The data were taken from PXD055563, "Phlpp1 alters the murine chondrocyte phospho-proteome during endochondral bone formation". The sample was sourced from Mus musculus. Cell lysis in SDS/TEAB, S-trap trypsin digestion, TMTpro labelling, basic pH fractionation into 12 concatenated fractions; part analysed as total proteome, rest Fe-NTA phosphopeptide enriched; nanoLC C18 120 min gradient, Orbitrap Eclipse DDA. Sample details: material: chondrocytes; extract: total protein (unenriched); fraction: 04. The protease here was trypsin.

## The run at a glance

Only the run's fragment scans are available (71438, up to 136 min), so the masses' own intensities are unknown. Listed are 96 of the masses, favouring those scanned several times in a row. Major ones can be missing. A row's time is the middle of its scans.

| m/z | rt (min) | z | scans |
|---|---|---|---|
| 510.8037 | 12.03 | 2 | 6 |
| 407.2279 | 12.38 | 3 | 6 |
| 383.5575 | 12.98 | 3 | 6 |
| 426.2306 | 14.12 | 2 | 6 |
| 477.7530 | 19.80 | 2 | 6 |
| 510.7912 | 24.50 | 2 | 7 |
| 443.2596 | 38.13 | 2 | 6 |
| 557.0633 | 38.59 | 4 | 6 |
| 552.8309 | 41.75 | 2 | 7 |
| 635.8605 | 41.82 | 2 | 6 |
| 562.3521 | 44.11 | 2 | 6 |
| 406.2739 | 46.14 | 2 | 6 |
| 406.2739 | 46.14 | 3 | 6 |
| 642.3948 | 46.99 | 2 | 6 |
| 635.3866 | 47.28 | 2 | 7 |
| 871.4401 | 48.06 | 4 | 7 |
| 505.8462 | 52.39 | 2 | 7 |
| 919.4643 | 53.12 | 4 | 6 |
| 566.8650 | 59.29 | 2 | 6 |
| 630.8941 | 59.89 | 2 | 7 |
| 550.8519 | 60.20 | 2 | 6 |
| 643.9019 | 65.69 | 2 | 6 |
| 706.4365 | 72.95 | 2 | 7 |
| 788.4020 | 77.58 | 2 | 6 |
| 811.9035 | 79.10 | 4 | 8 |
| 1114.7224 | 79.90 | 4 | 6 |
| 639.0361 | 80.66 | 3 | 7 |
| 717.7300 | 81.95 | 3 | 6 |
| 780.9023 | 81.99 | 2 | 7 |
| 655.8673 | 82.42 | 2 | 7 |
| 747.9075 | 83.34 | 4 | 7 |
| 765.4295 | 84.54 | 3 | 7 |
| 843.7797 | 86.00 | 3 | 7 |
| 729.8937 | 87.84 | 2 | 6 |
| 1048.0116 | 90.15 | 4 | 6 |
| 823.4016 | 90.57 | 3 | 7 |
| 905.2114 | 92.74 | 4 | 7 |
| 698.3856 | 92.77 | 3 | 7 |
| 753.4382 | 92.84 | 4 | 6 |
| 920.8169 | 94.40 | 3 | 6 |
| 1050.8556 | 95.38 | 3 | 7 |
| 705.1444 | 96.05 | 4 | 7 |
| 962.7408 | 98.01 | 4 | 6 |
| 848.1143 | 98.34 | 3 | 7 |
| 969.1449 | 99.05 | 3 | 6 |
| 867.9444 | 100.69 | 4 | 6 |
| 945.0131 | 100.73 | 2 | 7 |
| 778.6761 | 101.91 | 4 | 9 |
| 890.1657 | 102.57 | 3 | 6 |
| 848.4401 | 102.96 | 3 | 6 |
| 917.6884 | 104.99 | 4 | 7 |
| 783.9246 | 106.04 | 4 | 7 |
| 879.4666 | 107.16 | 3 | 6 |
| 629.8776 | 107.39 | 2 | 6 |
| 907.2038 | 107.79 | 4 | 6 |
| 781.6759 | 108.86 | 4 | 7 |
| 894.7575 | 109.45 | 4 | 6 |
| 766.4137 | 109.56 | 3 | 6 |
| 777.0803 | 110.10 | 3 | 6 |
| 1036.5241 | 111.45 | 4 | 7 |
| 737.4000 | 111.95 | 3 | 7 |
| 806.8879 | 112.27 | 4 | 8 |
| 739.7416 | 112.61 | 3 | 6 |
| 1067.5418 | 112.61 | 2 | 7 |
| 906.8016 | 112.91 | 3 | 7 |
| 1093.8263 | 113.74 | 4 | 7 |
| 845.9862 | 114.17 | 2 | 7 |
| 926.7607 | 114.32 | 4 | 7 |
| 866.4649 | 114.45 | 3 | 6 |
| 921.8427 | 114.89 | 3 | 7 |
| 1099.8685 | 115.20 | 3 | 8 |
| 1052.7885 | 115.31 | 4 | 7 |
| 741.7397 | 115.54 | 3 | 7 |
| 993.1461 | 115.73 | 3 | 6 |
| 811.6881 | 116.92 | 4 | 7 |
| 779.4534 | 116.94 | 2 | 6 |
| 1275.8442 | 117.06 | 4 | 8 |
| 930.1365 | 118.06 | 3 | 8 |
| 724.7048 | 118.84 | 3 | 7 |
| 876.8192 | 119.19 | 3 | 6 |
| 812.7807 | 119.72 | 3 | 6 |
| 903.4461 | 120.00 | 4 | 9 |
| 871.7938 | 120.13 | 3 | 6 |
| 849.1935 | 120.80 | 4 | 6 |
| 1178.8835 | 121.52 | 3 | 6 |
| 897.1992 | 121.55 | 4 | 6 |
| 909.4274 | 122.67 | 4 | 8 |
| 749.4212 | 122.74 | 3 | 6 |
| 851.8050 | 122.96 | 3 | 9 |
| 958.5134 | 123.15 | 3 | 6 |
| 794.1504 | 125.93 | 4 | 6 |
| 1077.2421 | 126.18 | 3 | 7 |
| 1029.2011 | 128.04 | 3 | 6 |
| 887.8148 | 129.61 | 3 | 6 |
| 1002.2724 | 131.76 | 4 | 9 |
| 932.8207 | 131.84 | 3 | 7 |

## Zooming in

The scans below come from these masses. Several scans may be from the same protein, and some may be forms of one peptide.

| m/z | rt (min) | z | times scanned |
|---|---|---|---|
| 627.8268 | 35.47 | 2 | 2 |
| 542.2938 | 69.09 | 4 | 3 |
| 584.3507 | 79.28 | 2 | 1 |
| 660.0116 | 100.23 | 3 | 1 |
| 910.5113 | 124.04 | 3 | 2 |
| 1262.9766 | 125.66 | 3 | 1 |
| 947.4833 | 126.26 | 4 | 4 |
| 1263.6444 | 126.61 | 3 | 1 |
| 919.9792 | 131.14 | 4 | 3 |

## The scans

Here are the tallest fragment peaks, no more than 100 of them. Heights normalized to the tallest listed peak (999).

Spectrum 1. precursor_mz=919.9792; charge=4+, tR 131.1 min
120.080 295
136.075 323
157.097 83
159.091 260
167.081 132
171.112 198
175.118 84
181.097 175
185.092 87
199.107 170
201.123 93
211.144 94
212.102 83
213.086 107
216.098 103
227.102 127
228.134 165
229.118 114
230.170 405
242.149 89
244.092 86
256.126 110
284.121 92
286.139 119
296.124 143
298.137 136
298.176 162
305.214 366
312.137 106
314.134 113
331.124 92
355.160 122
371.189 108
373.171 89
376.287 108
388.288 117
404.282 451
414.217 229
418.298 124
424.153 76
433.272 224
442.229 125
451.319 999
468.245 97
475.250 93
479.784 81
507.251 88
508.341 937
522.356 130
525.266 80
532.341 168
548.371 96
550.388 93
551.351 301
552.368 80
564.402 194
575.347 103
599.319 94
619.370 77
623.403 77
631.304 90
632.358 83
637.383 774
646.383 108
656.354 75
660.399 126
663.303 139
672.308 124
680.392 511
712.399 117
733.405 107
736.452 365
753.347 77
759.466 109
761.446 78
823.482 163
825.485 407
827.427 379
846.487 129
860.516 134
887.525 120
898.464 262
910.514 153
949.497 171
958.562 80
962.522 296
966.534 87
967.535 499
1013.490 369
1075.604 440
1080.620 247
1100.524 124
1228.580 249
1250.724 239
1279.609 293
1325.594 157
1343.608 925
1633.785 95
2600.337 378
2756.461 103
Possible peptides: {"[TMTpro]-VFEM[Oxidation]ADSQDPTMIGVAVDTVGILGSSVEGK[TMTpro]": "confident, 99%"}
From: 26S proteasome non-ATPase regulatory subunit 5 (Psmd5, Q8BJY1)
Fragment matches:
  120.08 F immonium
  157.10 int(GV)
  171.11 int(IG)
  181.10 int(PT-H2O)
  185.09 int(DP-CO)
  199.11 int(PT)
  201.12 int(TV)
  213.09 int(DP)
  216.10 int(SQ)
  228.13 int(GVA)
  229.12 int(VE)
  244.09 int(QD)
  286.14 int(AVD)
  296.12 int(DPT-H2O)
  305.21 cleaved tag
  314.13 int(DPT)
  331.12 int(DSQ)
  373.17 int(DTVG)
  376.29 a1+
  404.28 b1+
  424.15 int(FEM[Oxidation])
  451.32 y1+
  508.34 y2+
  551.35 b2+
  599.32 int(PTMIGV)
  619.37 y3-H2O+
  637.38 y3+
  680.39 b3+
  736.45 y4+
  823.48 y5+
  827.43 b4+
  898.46 b5+
  910.51 y6+
  949.50 b6-CH4SO+
  967.54 y7+
  1013.49 b6+
  1080.62 y8+
  1100.52 b7+
  1228.58 b8+
  1250.72 y10+
  1279.61 b9-CH4SO+
  1325.59 b9-H2O+
  1343.61 b9+

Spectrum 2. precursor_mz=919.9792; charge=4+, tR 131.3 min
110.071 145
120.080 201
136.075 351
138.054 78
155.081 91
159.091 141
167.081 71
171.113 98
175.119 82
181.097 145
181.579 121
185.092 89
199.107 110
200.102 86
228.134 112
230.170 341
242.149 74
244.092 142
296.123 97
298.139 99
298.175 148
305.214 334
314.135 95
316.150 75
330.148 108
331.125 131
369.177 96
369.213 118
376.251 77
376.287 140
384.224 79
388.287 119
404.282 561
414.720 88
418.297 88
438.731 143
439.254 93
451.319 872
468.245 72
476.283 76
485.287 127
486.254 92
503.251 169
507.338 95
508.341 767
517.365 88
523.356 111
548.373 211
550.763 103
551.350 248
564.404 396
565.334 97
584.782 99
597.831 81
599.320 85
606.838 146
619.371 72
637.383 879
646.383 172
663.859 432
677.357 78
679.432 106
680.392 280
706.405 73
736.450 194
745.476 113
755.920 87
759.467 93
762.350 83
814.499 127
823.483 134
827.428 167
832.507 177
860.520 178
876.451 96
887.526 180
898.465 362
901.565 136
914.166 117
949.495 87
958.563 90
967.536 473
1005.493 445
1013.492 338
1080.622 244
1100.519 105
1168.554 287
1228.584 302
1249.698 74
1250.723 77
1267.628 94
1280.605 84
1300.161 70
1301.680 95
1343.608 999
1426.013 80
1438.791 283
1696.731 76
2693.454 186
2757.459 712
The same precursor as scan 1 and at about the same time. Shared peaks include that scan's y1+, y2+, y3+, y4+, y5+, y7+, y8+ and y10+.
Possible peptides: {"[TMTpro]-VFEM[Oxidation]ADSQDPTMIGVAVDTVGILGSSVEGK[TMTpro]": "confident, 99%"}
From: 26S proteasome non-ATPase regulatory subunit 5 (Psmd5, Q8BJY1)
Fragment matches:
  120.08 F immonium
  171.11 int(IG)
  181.10 int(PT-H2O)
  199.11 int(PT)
  228.13 int(GVA)
  244.09 int(QD)
  296.12 int(DPT-H2O)
  298.14 int(VDT-H2O)
  305.21 cleaved tag
  314.14 int(DPT)
  316.15 int(VDT)
  330.15 int(PTM)
  331.13 int(DSQ)
  376.29 a1+
  404.28 b1+
  451.32 y1+
  508.34 y2+
  523.36 a2+
  551.35 b2+
  599.32 int(PTMIGV)
  619.37 y3-H2O+
  637.38 y3+
  680.39 b3+
  736.45 y4+
  823.48 y5+
  827.43 b4+
  898.47 b5+
  949.50 b6-CH4SO+
  967.54 y7+
  1013.49 b6+
  1080.62 y8+
  1100.52 b7+
  1228.58 b8+
  1250.72 y10+
  1343.61 b9+

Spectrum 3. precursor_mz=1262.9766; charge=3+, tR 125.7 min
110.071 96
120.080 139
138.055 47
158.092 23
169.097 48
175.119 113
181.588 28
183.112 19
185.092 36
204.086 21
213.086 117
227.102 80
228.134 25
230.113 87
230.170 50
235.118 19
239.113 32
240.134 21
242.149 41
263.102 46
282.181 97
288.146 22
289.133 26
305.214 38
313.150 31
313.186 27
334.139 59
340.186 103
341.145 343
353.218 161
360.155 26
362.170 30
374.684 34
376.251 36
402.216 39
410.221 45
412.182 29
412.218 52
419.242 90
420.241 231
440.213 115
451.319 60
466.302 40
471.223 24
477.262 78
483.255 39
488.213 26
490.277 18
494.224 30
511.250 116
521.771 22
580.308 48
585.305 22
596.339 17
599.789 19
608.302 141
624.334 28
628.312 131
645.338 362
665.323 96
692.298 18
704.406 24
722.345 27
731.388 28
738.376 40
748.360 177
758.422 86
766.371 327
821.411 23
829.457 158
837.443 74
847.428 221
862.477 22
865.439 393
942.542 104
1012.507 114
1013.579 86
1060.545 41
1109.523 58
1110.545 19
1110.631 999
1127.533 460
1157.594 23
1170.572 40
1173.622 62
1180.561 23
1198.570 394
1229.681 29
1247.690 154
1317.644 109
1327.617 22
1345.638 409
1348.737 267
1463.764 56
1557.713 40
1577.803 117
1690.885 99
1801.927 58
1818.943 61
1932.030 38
Possible peptides: {"[TMTpro]-DGMGTVFDAFPDQVAIQLNDTHPALAIPELMR": "confident, 99%"}
From: Glycogen phosphorylase, liver form (Pygl, Q9ET01)
Fragment matches:
  110.07 H immonium
  120.08 F immonium
  158.09 y1-NH3+
  169.10 int(PA)
  175.12 y1+
  185.09 int(PD-CO)
  213.09 int(PD)
  227.10 int(PE)
  228.13 int(QV)
  235.12 int(HP)
  239.11 int(TH)
  242.15 int(IQ)
  263.10 int(FD)
  282.18 int(PAL)
  288.15 y2-H2O+
  289.13 y2-NH3+
  305.21 cleaved tag
  313.19 int(AIQ)
  334.14 int(FDA)
  340.19 int(IPE)
  341.15 int(PDQ)
  353.22 int(PALA)
  360.16 int(FPD)
  362.17 int(VFD)
  402.22 y3-NH3+
  419.24 y3+
  420.24 b1+
  440.21 int(PDQV)
  466.30 int(PALAI)
  471.22 int(PELM)
  477.26 b2+
  488.21 int(FPDQ)
  511.25 int(PDQVA)
  580.31 a3+
  608.30 b3+
  624.33 int(PDQVAI)
  628.31 y5-NH3+
  645.34 y5+
  665.32 b4+
  738.38 a5+
  748.36 b5-H2O+
  758.42 y6+
  766.37 b5+
  829.46 y7+
  837.44 y15-NH3++
  847.43 b6-H2O+
  865.44 b6+
  942.54 y8+
  1012.51 b7+
  1013.58 y9+
  1060.55 y29+++
  1109.52 b8-H2O+
  1110.63 y10+
  1127.53 b8+
  1170.57 a9+
  1180.56 b9-H2O+
  1198.57 b9+
  1229.68 y11-H2O+
  1247.69 y11+
  1317.64 a10+
  1327.62 b10-H2O+
  1345.64 b10+
  1348.74 y12+
  1463.76 y13+
  1557.71 b12+
  1577.80 y14+
  1690.89 y15+
  1801.93 y16-NH3+
  1818.94 y16+
  1932.03 y17+

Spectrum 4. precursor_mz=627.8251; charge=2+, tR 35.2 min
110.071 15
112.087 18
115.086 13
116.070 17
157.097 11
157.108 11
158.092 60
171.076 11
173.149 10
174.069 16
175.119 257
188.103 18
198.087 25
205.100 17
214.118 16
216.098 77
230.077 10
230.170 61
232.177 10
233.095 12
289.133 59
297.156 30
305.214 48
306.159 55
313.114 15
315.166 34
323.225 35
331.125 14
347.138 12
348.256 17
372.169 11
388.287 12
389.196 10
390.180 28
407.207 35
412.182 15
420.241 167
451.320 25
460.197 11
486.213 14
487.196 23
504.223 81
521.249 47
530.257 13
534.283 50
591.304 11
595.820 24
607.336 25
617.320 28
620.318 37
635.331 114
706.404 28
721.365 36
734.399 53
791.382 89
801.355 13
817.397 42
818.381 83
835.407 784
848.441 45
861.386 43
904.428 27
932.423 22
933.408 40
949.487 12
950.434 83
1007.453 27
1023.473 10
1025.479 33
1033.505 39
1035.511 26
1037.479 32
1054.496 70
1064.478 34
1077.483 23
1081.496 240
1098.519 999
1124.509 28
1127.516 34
Possible peptides: {"[TMTpro]-N[Deamidated]NTVNTMR": "confident, 99%"}
From: Glycogen phosphorylase, liver form (Pygl, Q9ET01) (or a close relative)
Fragment matches:
  112.09 R-NH3 immonium
  157.11 y1-H2O+
  158.09 y1-NH3+
  175.12 y1+
  188.10 int(NT-CO)
  198.09 int(NT-H2O)
  205.10 int(TM-CO)
  214.12 int(VN)
  216.10 int(NT)
  233.10 int(TM)
  289.13 y2-NH3+
  297.16 int(NTV-H2O)
  305.21 cleaved tag
  306.16 y2+
  315.17 int(NTV)
  347.14 int(NTM)
  389.20 y3-H2O+
  390.18 y3-NH3+
  407.21 y3+
  420.24 b1+
  504.22 y4-NH3+
  521.25 y4+
  534.28 b2+
  607.34 a3+
  617.32 b3-H2O+
  620.32 y5+
  635.33 b3+
  706.40 a4+
  721.37 y6+
  734.40 b4+
  817.40 y7-H2O+
  818.38 y7-NH3+
  835.41 y7+
  848.44 b5+
  949.49 b6+

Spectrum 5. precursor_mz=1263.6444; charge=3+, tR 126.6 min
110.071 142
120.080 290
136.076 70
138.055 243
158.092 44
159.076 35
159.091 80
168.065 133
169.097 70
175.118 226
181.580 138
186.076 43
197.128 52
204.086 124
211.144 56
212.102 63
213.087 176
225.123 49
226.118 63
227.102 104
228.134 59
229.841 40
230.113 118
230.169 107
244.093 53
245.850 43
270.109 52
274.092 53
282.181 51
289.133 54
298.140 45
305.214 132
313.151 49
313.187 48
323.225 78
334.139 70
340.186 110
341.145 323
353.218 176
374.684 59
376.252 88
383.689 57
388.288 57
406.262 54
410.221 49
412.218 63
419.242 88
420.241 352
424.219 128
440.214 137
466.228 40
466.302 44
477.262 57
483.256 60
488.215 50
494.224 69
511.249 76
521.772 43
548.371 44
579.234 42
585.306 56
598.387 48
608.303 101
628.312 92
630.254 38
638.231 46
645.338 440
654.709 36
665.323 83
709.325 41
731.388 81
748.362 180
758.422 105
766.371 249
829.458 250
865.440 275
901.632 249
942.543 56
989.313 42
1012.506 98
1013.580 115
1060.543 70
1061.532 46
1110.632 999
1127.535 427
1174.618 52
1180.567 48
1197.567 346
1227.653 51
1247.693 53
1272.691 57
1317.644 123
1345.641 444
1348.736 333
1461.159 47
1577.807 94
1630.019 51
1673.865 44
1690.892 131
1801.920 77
Possible peptides: {"[TMTpro]-DGMGTVFDAFPDQVAIQLNDTHPALAIPELMR selected as M+2": "confident, 98%"}
From: Glycogen phosphorylase, liver form (Pygl, Q9ET01)
Fragment matches:
  110.07 H immonium
  120.08 F immonium
  158.09 y1-NH3+
  159.08 int(GT)
  169.10 int(PA)
  175.12 y1+
  211.14 int(IP)
  213.09 int(PD)
  227.10 int(PE)
  228.13 int(QV)
  244.09 int(DQ)
  282.18 int(PAL)
  289.13 y2-NH3+
  305.21 cleaved tag
  313.19 int(AIQ)
  334.14 int(FDA)
  340.19 int(IPE)
  341.15 int(PDQ)
  353.22 int(PALA)
  419.24 y3+
  420.24 b1+
  440.21 int(PDQV)
  466.30 int(PALAI)
  477.26 b2+
  488.22 int(FPDQ)
  511.25 int(PDQVA)
  608.30 b3+
  628.31 y5-NH3+
  645.34 y5+
  665.32 b4+
  748.36 b5-H2O+
  758.42 y6+
  766.37 b5+
  829.46 y7+
  865.44 b6+
  942.54 y8+
  1012.51 b7+
  1013.58 y9+
  1060.54 y29+++
  1110.63 y10+
  1127.54 b8+
  1180.57 b9-H2O+
  1247.69 y11+
  1317.64 a10+
  1345.64 b10+
  1348.74 y12+
  1577.81 y14+
  1673.87 y15-NH3+
  1690.89 y15+
  1801.92 y16-NH3+

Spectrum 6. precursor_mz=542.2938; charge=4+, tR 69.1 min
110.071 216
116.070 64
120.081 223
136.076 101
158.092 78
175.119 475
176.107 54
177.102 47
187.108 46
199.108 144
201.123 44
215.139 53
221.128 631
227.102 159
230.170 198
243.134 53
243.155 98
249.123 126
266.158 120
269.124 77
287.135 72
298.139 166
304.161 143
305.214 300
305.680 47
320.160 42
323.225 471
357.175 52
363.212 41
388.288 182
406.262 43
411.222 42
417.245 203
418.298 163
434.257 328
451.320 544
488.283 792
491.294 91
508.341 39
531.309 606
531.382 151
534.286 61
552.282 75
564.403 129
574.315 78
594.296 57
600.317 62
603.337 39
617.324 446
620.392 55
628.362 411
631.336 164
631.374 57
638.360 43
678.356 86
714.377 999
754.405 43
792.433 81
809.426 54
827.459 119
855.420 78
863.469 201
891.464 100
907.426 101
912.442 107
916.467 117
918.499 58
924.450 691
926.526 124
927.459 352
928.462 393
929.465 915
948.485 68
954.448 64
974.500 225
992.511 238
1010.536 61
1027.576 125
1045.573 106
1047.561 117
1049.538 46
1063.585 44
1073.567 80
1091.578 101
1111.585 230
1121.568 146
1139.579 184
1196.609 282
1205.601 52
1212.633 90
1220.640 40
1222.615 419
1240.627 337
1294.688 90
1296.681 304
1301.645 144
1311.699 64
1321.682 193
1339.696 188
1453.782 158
Possible peptides: {"[TMTpro]-TFAYTNHTVLPEALER": "confident, 99%"}
From: Glycogen phosphorylase, liver form (Pygl, Q9ET01)
Fragment matches:
  110.07 H immonium
  120.08 F immonium
  136.08 Y immonium
  158.09 y1-NH3+
  175.12 y1+
  287.14 y2-NH3+
  298.14 int(PEA)
  304.16 y2+
  305.21 cleaved tag
  406.26 b1+
  411.22 int(LPEA)
  417.25 y3+
  488.28 y4+
  617.32 y5+
  631.34 y11-NH3++
  714.38 y6+
  827.46 y7+
  926.53 y8+
  1027.58 y9+
  1111.59 a7+
  1121.57 b7-H2O+
  1139.58 b7+
  1212.63 a8+
  1222.62 b8-H2O+
  1240.63 b8+
  1311.70 a9+
  1321.68 b9-H2O+
  1339.70 b9+

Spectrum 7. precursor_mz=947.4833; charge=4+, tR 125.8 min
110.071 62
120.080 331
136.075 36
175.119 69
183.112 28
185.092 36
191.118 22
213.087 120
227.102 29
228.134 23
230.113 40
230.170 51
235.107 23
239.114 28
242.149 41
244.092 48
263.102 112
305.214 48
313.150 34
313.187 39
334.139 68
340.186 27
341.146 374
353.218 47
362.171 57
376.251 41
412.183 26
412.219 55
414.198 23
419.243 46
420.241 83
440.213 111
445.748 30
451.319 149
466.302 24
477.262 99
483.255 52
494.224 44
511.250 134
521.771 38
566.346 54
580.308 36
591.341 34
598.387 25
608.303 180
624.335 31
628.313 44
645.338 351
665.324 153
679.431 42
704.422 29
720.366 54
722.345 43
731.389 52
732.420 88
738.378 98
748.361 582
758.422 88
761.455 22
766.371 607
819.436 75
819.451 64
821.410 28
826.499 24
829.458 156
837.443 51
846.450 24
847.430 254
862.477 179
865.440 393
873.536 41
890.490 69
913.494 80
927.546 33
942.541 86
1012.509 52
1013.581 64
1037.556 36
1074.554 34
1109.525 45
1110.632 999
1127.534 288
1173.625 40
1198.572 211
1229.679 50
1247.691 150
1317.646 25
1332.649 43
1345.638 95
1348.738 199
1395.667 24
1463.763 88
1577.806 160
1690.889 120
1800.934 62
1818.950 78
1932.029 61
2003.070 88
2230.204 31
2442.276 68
Same neutral mass as scan 3, at another charge and at about the same time. Recurring here: that scan's y10+, y11+, y12+, y13+, y14+, y15+, y16+ and y17+.
Possible peptides: {"[TMTpro]-DGMGTVFDAFPDQVAIQLNDTHPALAIPELMR": "confident, 99%"}
From: Glycogen phosphorylase, liver form (Pygl, Q9ET01)
Fragment matches:
  110.07 H immonium
  120.08 F immonium
  175.12 y1+
  185.09 int(PD-CO)
  213.09 int(PD)
  227.10 int(PE)
  228.13 int(QV)
  235.11 int(FD-CO)
  239.11 int(TH)
  242.15 int(IQ)
  244.09 int(DQ)
  263.10 int(FD)
  305.21 cleaved tag
  313.19 int(AIQ)
  334.14 int(FDA)
  340.19 int(IPE)
  341.15 int(PDQ)
  353.22 int(PALA)
  362.17 int(VFD)
  414.20 int(DQVA)
  419.24 y3+
  420.24 b1+
  440.21 int(PDQV)
  466.30 int(PALAI)
  477.26 b2+
  511.25 int(PDQVA)
  580.31 a3+
  608.30 b3+
  624.34 int(PDQVAI)
  628.31 y5-NH3+
  645.34 y5+
  665.32 b4+
  738.38 a5+
  748.36 b5-H2O+
  758.42 y6+
  766.37 b5+
  829.46 y7+
  837.44 y15-NH3++
  847.43 b6-H2O+
  865.44 b6+
  942.54 y8+
  1012.51 b7+
  1013.58 y9+
  1109.53 b8-H2O+
  1110.63 y10+
  1127.53 b8+
  1198.57 b9+
  1229.68 y11-H2O+
  1247.69 y11+
  1317.65 a10+
  1345.64 b10+
  1348.74 y12+
  1463.76 y13+
  1577.81 y14+
  1690.89 y15+
  1800.93 y16-H2O+
  1818.95 y16+
  1932.03 y17+
  2003.07 y18+
  2230.20 y20+
  2442.28 y22+

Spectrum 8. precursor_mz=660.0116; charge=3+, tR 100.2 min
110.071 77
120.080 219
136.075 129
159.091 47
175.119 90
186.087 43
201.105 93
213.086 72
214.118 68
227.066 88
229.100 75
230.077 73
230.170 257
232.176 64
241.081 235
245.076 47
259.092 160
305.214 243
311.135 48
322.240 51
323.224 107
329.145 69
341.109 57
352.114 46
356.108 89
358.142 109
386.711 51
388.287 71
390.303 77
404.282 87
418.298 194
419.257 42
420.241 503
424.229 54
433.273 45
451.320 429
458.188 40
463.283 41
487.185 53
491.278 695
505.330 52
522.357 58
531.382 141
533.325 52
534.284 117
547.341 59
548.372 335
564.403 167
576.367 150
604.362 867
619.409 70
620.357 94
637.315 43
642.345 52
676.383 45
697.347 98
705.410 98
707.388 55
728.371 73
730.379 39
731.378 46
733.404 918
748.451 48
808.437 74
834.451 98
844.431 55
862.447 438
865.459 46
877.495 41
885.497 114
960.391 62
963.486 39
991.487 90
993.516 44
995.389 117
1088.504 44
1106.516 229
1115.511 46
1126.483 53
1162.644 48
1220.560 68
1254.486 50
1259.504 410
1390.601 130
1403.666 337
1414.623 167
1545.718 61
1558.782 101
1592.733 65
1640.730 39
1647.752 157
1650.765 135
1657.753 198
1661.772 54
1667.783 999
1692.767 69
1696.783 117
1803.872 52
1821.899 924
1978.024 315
Possible peptides: {"[TMTpro]-DIWNMEPSDLK[TMTpro] with a sodium ion in place of a proton (+21.982 Da); the site is not settled": "unlikely, 35%", "none of these": "likely, 65%"}
From: Glycogen phosphorylase, liver form (Pygl, Q9ET01), if the peptide is right
Fragment matches:
  159.09 W immonium
  305.21 cleaved tag
  420.24 b1+
  451.32 y1+
  505.33 a2+
  533.33 b2+
  564.40 y2+
  885.50 y5+
  1414.62 b9+
  1558.78 y10+
  1978.02 parent+

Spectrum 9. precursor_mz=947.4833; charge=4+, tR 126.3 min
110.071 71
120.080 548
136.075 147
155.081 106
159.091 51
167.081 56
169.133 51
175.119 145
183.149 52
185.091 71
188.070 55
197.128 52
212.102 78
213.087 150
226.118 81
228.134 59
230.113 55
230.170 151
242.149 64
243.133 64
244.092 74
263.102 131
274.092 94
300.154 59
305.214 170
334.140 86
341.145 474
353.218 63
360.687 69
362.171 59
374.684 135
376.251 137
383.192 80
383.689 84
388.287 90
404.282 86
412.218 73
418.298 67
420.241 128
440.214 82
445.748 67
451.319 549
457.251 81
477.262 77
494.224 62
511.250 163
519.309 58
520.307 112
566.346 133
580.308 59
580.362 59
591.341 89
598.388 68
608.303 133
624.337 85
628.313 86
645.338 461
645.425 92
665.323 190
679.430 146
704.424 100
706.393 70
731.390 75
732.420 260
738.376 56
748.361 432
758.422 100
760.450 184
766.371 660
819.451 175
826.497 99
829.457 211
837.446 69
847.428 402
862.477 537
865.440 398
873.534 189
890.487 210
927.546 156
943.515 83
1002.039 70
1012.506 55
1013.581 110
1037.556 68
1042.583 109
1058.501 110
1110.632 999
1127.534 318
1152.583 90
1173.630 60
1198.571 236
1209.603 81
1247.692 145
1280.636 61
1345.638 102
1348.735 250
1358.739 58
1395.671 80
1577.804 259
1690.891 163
Same precursor as scan 7. Recurring here: that scan's y6+, y7+, y9+, y10+, y11+, y12+, y14+ and y15+.
Possible peptides: {"[TMTpro]-DGMGTVFDAFPDQVAIQLNDTHPALAIPELMR": "confident, 99%"}
From: Glycogen phosphorylase, liver form (Pygl, Q9ET01)
Fragment matches:
  110.07 H immonium
  120.08 F immonium
  175.12 y1+
  185.09 int(PD-CO)
  213.09 int(PD)
  228.13 int(QV)
  242.15 int(IQ)
  243.13 int(EL)
  244.09 int(DQ)
  263.10 int(FD)
  305.21 cleaved tag
  334.14 int(FDA)
  341.15 int(PDQ)
  353.22 int(PALA)
  362.17 int(VFD)
  420.24 b1+
  440.21 int(PDQV)
  477.26 b2+
  511.25 int(PDQVA)
  580.31 a3+
  608.30 b3+
  624.34 int(PDQVAI)
  628.31 y5-NH3+
  645.34 y5+
  665.32 b4+
  738.38 a5+
  748.36 b5-H2O+
  758.42 y6+
  766.37 b5+
  829.46 y7+
  837.45 a6+
  847.43 b6-H2O+
  865.44 b6+
  1002.04 y18++
  1012.51 b7+
  1013.58 y9+
  1110.63 y10+
  1127.53 b8+
  1198.57 b9+
  1247.69 y11+
  1345.64 b10+
  1348.74 y12+
  1577.80 y14+
  1690.89 y15+

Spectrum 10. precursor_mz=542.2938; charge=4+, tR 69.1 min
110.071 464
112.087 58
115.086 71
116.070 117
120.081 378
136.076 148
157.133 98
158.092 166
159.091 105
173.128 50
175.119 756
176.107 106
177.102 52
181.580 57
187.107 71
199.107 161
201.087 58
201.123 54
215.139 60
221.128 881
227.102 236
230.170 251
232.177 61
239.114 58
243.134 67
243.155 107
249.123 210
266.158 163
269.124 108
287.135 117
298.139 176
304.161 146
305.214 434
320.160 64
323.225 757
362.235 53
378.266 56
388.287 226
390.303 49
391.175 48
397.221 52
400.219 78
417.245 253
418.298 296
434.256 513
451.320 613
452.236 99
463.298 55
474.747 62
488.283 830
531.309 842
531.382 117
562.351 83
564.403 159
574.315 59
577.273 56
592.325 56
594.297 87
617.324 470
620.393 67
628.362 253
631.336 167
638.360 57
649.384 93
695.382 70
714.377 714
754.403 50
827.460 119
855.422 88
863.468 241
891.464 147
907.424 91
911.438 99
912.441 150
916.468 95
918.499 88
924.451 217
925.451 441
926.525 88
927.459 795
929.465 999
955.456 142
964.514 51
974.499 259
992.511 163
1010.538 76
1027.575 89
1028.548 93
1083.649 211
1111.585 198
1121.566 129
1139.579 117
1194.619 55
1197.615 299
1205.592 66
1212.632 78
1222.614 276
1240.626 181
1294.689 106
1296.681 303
The same precursor as scan 6 and at about the same time. Recurring here: scan 6's y2+, y3+, y4+, y5+, y6+, y7+, y8+ and y9+.
Possible peptides: {"[TMTpro]-TFAYTNHTVLPEALER": "confident, 99%"}
From: Glycogen phosphorylase, liver form (Pygl, Q9ET01)
Fragment matches:
  110.07 H immonium
  112.09 R-NH3 immonium
  120.08 F immonium
  136.08 Y immonium
  158.09 y1-NH3+
  175.12 y1+
  287.14 y2-NH3+
  298.14 int(PEA)
  304.16 y2+
  305.21 cleaved tag
  378.27 a1+
  400.22 y3-NH3+
  417.25 y3+
  488.28 y4+
  617.32 y5+
  631.34 y11-NH3++
  714.38 y6+
  827.46 y7+
  926.53 y8+
  1027.58 y9+
  1111.59 a7+
  1121.57 b7-H2O+
  1139.58 b7+
  1212.63 a8+
  1222.61 b8-H2O+
  1240.63 b8+

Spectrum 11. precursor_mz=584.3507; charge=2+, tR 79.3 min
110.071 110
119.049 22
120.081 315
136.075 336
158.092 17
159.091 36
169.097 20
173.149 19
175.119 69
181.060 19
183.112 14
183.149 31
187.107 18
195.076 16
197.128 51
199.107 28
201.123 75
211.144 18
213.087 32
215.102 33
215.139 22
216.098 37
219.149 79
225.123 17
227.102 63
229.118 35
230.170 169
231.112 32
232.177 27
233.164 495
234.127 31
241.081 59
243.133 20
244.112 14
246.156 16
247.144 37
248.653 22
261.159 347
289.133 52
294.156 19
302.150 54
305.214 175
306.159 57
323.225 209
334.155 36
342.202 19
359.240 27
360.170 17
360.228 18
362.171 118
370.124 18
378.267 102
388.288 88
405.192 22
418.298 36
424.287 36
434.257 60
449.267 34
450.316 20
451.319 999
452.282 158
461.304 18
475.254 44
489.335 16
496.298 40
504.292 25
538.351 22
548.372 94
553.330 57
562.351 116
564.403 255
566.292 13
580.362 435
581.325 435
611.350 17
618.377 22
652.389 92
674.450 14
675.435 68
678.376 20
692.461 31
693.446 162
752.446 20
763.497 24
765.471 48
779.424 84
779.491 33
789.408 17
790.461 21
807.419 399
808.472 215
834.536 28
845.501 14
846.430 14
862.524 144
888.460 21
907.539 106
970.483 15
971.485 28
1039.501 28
Possible peptides: {"IFVDIEK[TMTpro]": "probable, 95%"}
From: Glycogen phosphorylase, liver form (Pygl, Q9ET01)
Fragment matches:
  120.08 F immonium
  233.16 a2+
  261.16 b2+
  305.21 cleaved tag
  360.23 b3+
  362.17 int(FVD)
  451.32 y1+
  475.25 b4+
  562.35 y2-H2O+
  580.36 y2+
  675.44 y3-H2O+
  693.45 y3+
  790.46 y4-H2O+
  808.47 y4+
  907.54 y5+

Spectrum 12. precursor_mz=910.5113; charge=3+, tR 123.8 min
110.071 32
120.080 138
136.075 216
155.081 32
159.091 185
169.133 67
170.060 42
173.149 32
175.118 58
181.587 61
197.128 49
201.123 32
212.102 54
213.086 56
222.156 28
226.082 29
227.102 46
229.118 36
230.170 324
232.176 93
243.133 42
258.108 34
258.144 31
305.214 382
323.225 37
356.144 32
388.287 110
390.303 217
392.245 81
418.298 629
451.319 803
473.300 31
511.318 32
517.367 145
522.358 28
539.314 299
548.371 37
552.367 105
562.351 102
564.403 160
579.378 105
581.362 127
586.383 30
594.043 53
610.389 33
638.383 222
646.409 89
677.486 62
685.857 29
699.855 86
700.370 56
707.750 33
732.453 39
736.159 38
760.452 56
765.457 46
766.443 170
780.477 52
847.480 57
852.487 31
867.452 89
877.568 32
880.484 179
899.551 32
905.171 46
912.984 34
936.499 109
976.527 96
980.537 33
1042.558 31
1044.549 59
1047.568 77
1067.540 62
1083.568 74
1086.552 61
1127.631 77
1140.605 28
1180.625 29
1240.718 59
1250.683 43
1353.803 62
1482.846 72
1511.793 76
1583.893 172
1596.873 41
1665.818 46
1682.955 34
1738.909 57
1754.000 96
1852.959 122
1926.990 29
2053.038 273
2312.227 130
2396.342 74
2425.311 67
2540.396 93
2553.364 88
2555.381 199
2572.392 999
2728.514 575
Possible peptides: no peptide assigned

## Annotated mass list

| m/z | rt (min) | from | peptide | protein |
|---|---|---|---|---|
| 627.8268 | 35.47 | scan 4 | [TMTpro]-N[Deamidated]NTVNTMR | Pygl (or a close relative) |
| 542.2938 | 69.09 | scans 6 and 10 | [TMTpro]-TFAYTNHTVLPEALER | Pygl |
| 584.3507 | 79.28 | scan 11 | IFVDIEK[TMTpro] | Pygl |
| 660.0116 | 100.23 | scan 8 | [TMTpro]-DIWNMEPSDLK[TMTpro] with a sodium ion in place of a proton (+21.982 Da) (unlocalised) (only a guess) | Pygl, if the peptide is right |
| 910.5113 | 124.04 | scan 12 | unlabelled | - |
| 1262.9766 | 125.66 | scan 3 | [TMTpro]-DGMGTVFDAFPDQVAIQLNDTHPALAIPELMR | Pygl |
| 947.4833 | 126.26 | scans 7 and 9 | [TMTpro]-DGMGTVFDAFPDQVAIQLNDTHPALAIPELMR | Pygl |
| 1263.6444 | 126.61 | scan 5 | [TMTpro]-DGMGTVFDAFPDQVAIQLNDTHPALAIPELMR selected as M+2 | Pygl |
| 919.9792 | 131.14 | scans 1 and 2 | [TMTpro]-VFEM[Oxidation]ADSQDPTMIGVAVDTVGILGSSVEGK[TMTpro] | Psmd5 |

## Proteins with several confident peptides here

- Scans 3, 4, 5, 6, 7, 9, 10 and 11: 4 peptides of Glycogen phosphorylase, liver form (Pygl, Q9ET01). These scans cover residues 236-243, 321-359 and 372-387 of its 850 residues. 1 of the peptides could also come from a close relative. Scan 8 may belong here too.